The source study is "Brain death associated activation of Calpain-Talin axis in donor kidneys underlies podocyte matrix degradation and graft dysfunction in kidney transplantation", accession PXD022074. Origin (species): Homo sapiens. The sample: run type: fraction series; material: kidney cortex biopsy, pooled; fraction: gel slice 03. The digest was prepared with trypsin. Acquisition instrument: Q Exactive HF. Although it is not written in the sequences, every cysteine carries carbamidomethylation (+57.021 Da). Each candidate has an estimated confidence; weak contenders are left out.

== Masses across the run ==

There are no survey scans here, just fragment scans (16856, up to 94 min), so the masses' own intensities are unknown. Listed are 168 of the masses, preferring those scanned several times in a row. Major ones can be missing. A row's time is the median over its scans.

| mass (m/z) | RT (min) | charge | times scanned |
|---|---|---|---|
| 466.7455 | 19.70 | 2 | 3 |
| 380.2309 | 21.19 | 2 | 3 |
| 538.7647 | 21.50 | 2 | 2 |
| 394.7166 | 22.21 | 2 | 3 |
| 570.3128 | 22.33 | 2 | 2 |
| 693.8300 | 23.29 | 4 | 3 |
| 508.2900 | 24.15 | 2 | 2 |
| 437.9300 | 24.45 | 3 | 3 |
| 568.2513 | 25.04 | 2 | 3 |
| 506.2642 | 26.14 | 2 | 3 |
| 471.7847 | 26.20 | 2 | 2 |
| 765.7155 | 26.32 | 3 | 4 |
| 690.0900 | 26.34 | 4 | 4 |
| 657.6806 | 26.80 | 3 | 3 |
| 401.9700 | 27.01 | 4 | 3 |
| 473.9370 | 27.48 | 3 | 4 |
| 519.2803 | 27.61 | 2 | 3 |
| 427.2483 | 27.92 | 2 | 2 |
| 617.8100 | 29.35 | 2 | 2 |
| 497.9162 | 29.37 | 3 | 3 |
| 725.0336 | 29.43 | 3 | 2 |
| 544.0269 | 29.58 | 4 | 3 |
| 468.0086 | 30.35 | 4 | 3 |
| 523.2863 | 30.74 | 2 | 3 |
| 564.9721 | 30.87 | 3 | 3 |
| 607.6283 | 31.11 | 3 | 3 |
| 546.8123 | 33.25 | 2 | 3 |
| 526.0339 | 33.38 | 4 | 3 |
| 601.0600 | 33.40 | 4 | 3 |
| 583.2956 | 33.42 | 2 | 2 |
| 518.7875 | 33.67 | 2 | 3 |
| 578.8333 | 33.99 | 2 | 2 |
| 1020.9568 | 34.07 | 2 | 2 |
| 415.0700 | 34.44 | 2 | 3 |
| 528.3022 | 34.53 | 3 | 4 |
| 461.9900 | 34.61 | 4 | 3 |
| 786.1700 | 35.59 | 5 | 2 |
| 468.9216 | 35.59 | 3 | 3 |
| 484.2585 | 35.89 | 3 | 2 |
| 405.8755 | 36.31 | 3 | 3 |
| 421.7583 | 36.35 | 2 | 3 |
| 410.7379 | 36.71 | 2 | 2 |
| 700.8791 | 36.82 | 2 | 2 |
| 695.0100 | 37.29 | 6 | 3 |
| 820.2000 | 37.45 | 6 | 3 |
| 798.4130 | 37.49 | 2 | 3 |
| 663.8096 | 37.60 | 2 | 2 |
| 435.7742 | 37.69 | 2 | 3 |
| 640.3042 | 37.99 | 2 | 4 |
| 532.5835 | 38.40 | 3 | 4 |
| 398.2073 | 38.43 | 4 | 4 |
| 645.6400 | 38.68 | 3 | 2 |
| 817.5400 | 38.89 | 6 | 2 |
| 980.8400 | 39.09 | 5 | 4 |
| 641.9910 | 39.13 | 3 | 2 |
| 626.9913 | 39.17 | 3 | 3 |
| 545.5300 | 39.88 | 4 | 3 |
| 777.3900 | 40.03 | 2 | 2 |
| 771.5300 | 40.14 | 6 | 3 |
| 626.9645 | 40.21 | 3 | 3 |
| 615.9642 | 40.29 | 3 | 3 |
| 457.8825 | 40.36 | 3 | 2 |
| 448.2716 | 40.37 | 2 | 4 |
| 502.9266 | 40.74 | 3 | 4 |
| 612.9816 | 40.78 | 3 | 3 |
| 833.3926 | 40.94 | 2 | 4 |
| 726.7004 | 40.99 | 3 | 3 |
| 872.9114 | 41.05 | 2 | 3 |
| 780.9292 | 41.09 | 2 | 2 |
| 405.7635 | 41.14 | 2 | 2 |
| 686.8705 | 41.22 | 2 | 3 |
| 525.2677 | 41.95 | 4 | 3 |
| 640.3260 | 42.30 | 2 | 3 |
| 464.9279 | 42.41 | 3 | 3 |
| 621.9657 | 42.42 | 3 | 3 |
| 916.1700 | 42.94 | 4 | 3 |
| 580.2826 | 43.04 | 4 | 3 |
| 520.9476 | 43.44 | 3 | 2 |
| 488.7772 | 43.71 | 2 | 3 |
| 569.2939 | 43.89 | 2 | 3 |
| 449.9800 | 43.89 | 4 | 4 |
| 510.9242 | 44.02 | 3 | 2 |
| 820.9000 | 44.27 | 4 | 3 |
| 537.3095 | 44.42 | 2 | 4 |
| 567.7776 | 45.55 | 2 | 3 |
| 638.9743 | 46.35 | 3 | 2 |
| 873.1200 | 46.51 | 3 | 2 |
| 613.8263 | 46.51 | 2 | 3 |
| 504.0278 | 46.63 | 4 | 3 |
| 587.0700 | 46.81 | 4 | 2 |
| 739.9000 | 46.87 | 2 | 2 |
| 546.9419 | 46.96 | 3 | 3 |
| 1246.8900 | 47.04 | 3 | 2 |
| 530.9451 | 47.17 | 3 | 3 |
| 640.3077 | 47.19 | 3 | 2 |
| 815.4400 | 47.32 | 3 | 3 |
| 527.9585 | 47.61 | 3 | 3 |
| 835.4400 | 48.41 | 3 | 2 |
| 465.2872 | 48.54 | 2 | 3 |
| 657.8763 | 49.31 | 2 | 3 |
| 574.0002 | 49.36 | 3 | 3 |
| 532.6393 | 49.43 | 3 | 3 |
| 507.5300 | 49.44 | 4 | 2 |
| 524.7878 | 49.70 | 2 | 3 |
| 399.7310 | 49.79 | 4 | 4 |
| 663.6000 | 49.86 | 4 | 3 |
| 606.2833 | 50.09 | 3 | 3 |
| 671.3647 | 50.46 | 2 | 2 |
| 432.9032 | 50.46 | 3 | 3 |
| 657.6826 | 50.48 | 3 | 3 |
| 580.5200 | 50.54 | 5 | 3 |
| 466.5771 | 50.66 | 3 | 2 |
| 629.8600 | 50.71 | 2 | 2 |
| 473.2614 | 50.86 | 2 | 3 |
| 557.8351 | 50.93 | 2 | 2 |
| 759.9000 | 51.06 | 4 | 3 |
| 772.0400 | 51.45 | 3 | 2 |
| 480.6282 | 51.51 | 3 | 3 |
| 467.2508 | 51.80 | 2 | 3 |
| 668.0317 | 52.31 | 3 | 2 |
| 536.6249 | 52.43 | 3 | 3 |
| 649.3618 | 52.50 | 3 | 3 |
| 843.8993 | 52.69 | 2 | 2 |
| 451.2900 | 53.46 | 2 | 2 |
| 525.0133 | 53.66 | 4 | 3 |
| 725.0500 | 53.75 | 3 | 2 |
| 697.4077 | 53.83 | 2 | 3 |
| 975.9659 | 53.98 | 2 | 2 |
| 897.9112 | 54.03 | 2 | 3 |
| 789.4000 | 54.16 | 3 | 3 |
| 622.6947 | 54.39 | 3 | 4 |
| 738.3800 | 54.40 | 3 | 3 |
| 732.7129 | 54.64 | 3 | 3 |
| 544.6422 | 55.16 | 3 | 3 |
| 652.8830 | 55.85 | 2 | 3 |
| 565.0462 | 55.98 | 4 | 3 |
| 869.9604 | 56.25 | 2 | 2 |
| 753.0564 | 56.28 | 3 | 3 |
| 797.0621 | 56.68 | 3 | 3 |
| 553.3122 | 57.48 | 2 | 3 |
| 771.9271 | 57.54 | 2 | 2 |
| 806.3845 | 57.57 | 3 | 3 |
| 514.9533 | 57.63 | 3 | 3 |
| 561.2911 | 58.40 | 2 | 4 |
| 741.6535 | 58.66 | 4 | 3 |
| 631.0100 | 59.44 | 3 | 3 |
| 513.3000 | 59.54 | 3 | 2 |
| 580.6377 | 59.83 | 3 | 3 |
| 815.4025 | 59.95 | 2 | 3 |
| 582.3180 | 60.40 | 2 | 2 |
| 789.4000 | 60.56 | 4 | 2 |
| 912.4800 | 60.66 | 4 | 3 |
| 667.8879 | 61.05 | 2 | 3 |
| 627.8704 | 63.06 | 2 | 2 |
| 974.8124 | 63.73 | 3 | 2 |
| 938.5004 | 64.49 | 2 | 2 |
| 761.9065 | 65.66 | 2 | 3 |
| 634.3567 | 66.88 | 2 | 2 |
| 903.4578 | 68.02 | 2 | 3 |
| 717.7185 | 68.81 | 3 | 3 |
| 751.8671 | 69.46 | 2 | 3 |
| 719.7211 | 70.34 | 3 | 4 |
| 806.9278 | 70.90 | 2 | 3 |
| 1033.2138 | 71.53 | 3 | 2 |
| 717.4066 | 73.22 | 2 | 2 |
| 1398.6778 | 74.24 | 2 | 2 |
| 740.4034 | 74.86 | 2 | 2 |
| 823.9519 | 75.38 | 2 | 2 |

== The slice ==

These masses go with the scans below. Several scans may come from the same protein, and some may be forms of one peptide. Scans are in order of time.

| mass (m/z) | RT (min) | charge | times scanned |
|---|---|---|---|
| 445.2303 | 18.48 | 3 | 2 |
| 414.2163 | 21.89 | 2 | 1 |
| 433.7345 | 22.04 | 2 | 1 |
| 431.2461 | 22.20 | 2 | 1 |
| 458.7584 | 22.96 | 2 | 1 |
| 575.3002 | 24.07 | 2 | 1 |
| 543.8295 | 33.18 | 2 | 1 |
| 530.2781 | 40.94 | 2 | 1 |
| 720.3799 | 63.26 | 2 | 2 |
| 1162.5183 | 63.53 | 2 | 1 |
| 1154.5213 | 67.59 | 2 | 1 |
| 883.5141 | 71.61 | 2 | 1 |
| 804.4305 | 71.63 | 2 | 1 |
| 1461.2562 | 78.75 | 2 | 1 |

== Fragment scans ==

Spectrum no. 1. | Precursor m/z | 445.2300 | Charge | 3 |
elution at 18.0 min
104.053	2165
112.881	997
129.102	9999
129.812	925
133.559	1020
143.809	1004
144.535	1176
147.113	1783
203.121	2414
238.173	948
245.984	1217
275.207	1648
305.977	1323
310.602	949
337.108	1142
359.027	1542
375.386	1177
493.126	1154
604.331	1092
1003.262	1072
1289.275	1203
Assignment: not identified

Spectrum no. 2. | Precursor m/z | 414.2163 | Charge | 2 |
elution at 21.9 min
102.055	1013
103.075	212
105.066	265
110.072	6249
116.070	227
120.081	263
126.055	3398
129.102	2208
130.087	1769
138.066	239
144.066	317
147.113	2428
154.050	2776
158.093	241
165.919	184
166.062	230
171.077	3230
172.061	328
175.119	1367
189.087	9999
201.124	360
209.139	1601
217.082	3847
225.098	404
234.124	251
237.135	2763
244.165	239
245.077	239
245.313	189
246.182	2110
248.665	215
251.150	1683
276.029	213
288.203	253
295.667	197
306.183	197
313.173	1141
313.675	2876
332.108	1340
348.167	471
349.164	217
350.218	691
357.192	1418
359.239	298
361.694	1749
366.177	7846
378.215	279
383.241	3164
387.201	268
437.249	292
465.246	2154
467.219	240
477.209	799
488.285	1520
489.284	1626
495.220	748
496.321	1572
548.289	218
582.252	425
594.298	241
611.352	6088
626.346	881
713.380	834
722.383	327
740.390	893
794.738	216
Assignment: SEDIHVK, probability 99%
Marked peaks:
  102.055 Imm-E
  110.072 Imm-H
  129.102 y1-18
  130.087 y1-17
  147.113 y1
  189.087 a2
  209.139 internal-HV-28
  217.082 b2
  237.135 internal-HV
  245.077 internal-ED
  246.182 y2
  248.665 y4^2
  251.150 internal-IH
  306.183 y5^2
  332.108 b3
  350.218 internal-IHV
  361.694 y6-18^2
  366.177 internal-DIH
  383.241 y3
  465.246 internal-DIHV
  495.220 internal-EDIH
  496.321 y4
  582.252 b5
  611.352 y5
  722.383 y6-18
  740.390 y6

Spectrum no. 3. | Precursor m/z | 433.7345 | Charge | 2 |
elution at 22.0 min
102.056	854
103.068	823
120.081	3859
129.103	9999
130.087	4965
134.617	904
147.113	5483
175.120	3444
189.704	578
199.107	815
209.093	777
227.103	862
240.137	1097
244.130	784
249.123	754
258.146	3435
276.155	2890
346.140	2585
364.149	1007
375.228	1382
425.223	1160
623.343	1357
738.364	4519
Assignment: KDTFVEK, probability 99%
Marked peaks:
  102.056 Imm-E
  120.081 Imm-F
  129.103 y1-18
  130.087 y1-17
  147.113 y1
  227.103 b2-17
  244.130 b2
  249.123 internal-TF
  258.146 y2-18
  276.155 y2
  346.140 internal-DTF-18
  364.149 internal-DTF
  375.228 y3
  425.223 prec-17^2
  623.343 y5
  738.364 y6

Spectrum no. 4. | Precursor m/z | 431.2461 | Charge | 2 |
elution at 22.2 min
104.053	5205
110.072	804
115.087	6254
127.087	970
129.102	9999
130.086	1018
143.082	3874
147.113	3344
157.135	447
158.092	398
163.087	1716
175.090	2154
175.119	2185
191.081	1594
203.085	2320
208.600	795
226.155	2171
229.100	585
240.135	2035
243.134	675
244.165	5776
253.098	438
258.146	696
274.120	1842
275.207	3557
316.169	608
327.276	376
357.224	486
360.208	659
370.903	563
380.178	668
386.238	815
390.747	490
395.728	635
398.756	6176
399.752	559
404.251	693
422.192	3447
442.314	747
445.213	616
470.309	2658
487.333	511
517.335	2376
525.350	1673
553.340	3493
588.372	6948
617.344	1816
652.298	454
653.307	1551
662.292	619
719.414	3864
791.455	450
Assignment: AAMALEKK, probability 99%
Marked peaks:
  104.053 Imm-M
  115.087 a2
  129.102 y1-18
  130.086 y1-17
  143.082 b2
  147.113 y1
  274.120 b3
  275.207 y2
  316.169 internal-MAL
  360.208 y6^2
  386.238 y3-18
  395.728 y7^2
  404.251 y3
  445.213 internal-MALE
  517.335 y4
  588.372 y5
  719.414 y6

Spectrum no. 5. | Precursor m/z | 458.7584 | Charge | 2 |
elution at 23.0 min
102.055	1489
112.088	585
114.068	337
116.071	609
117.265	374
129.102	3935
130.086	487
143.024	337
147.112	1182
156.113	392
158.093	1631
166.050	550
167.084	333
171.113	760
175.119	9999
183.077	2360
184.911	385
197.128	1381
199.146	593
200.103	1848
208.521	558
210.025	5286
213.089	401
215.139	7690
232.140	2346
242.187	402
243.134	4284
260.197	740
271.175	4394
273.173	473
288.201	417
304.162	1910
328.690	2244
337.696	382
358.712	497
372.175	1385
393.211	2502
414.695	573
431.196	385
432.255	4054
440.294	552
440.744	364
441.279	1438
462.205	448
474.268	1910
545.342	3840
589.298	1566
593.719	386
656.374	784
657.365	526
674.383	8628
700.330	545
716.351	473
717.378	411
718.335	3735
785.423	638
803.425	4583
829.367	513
Assignment: LEEIKER, probability 99%
Marked peaks:
  102.055 Imm-E
  112.088 Imm-R-17
  158.093 y1-17
  175.119 y1
  215.139 a2
  242.187 internal-IK
  243.134 b2
  273.173 y4^2
  304.162 y2
  328.690 y5-18^2
  337.696 y5^2
  372.175 b3
  393.211 y6-18^2
  432.255 y3
  545.342 y4
  656.374 y5-18
  657.365 y5-17
  674.383 y5
  785.423 y6-18
  803.425 y6

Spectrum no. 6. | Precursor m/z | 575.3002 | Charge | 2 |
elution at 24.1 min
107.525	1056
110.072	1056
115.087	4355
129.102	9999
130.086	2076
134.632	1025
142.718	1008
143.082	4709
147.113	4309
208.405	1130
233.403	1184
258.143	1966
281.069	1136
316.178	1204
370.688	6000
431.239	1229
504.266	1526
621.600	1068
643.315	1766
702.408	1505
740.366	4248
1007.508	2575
Assignment: AASSMKDLAQK, probability 90%
Marked peaks:
  115.087 a2
  129.102 y1-18
  130.086 y1-17
  143.082 b2
  147.113 y1
  258.143 y2-17
  504.266 y9^2
  702.408 y6
  1007.508 y9

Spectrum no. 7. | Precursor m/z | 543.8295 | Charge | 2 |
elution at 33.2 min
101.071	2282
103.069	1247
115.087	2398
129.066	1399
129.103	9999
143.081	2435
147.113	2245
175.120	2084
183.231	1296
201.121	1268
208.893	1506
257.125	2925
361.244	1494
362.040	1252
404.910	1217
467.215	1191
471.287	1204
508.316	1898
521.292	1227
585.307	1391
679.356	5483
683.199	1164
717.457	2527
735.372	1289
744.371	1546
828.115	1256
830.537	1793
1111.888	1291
Assignment: AGQIDKLTLK, probability 99%
Marked peaks:
  101.071 a2
  129.066 b2
  129.103 y1-18
  147.113 y1
  257.125 b3
  361.244 y3
  471.287 y8-17^2
  508.316 y9^2
  717.457 y6
  830.537 y7

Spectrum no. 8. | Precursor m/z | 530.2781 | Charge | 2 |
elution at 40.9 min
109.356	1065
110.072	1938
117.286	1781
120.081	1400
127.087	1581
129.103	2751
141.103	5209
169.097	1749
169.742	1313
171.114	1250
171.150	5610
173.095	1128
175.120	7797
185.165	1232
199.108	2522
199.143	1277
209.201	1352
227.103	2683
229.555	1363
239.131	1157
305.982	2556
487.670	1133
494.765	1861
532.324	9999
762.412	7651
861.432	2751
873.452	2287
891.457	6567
Assignment: APETEPFLR, probability 99%
Marked peaks:
  120.081 Imm-F
  141.103 a2
  169.097 b2
  175.120 y1
  199.108 internal-PE-28
  227.103 internal-PE
  494.765 y8^2
  532.324 y4
  762.412 y6
  873.452 y7-18
  891.457 y7

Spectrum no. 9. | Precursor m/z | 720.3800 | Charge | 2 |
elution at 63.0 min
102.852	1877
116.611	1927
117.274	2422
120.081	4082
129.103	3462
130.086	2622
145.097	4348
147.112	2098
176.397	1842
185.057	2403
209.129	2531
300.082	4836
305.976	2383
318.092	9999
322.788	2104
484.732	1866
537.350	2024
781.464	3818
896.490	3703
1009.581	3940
Assignment: DSDIIDFRLFAK, probability 90%
Marked peaks:
  120.081 Imm-F
  129.103 y1-18
  130.086 y1-17
  147.112 y1
  185.057 b2-18
  300.082 b3-18
  318.092 b3
  781.464 y6
  896.490 y7
  1009.581 y8

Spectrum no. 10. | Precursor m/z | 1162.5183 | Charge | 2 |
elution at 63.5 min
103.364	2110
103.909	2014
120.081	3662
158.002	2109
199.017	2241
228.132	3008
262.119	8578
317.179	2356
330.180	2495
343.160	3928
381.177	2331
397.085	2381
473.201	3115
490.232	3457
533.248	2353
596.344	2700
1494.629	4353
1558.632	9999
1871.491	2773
Assignment: FNLDLYPDATEGDLYTDM[+15.9949]SK, probability 60%
Marked peaks:
  120.081 Imm-F
  228.132 internal-NL
  262.119 b2
  317.179 y3-64
  343.160 internal-NLD
  381.177 y3
  473.201 b4-17
  490.232 b4
  1558.632 y14

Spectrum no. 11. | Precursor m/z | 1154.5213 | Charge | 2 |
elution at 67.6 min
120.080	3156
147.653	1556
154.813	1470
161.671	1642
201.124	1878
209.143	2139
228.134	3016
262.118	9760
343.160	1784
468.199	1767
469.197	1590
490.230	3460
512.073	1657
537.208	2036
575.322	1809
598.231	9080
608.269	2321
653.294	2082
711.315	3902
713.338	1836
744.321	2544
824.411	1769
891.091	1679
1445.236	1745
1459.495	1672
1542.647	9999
Assignment: FNLDLYPDATEGDLYTDMSK, probability 60%
Marked peaks:
  120.080 Imm-F
  262.118 b2
  343.160 internal-NLD
  490.230 b4
  744.321 y6
  1542.647 y14

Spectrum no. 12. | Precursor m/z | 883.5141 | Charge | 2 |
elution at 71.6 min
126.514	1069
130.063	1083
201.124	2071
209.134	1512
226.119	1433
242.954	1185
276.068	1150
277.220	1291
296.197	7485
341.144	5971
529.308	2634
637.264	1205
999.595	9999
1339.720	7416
Assignment: ISIIPQDPILFPGSLR, probability 90%
Marked peaks:
  201.124 b2
  226.119 internal-PQ
  296.197 b3-18
  341.144 internal-PQD
  529.308 y5
  999.595 y9
  1339.720 y12

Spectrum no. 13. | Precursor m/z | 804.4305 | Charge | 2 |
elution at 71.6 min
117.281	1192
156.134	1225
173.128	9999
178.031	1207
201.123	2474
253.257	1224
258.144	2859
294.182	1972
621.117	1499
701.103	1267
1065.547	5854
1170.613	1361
Assignment: SIGATLTDVDDLIFK, probability 90%
Marked peaks:
  173.128 a2
  201.123 b2
  258.144 b3
  294.182 y2
  1065.547 y9

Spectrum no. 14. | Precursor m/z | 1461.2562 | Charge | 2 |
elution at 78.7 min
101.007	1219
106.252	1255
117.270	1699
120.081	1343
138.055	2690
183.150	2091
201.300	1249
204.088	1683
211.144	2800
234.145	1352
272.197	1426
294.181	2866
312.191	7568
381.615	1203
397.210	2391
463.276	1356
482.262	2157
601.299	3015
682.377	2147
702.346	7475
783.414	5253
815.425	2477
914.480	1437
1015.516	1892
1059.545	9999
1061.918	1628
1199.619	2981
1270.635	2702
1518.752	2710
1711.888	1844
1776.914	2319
Assignment: TMPLTSTSLTIGSLALAGM[+15.9949]PFLTGFYSK, probability 90%
Marked peaks:
  120.081 Imm-F
  183.150 internal-PL-28
  211.144 internal-PL
  234.145 y2
  294.181 internal-PLT-18
  312.191 internal-PLT
  397.210 y3
  601.299 y5
  702.346 y6
  815.425 y7
  914.480 b9-18
  1015.516 b10-18
  1059.545 y9
  1518.752 y14

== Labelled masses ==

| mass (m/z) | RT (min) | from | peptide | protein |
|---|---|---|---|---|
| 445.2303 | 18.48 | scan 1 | not assigned | - |
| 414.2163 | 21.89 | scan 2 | SEDIHVK | VPS13C |
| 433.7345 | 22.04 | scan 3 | KDTFVEK | VPS13C |
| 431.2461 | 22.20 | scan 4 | AAMALEKK | FTL |
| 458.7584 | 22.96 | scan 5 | LEEIKER | VPS13C (or a close relative) |
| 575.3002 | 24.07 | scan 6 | AASSMKDLAQK | VPS13C |
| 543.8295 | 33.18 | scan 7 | AGQIDKLTLK | VPS13C |
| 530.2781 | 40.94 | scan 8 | APETEPFLR | ABCC6 |
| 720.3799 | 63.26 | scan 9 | DSDIIDFRLFAK | VPS13C |
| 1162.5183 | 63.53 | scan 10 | FNLDLYPDATEGDLYTDM[+15.9949]SK (uncertain) | VPS13C, if the peptide is right |
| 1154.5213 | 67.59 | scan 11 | FNLDLYPDATEGDLYTDMSK (uncertain) | VPS13C, if the peptide is right |
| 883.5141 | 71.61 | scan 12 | ISIIPQDPILFPGSLR | ABCC6 |
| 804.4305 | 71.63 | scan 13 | SIGATLTDVDDLIFK | VPS13C |
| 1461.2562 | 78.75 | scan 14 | TMPLTSTSLTIGSLALAGM[+15.9949]PFLTGFYSK | MT-ND5 |

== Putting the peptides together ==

- Scans 2, 3, 5, 6, 7, 9 and 13: 7 peptides of Intermembrane lipid transfer protein VPS13C (VPS13C, Q709C8). These scans cover residues 59-68, 179-185, 667-673, 1078-1089, 1740-1750, 2786-2792 and 3367-3381 of its 3753 residues. 1 of the peptides could also come from a close relative. Scans 10 and 11 may belong here too.
- Scans 8 and 12: 2 peptides of ATP-binding cassette sub-family C member 6 (ABCC6, O95255). These scans cover residues 282-290 and 1342-1357 of its 1503 residues.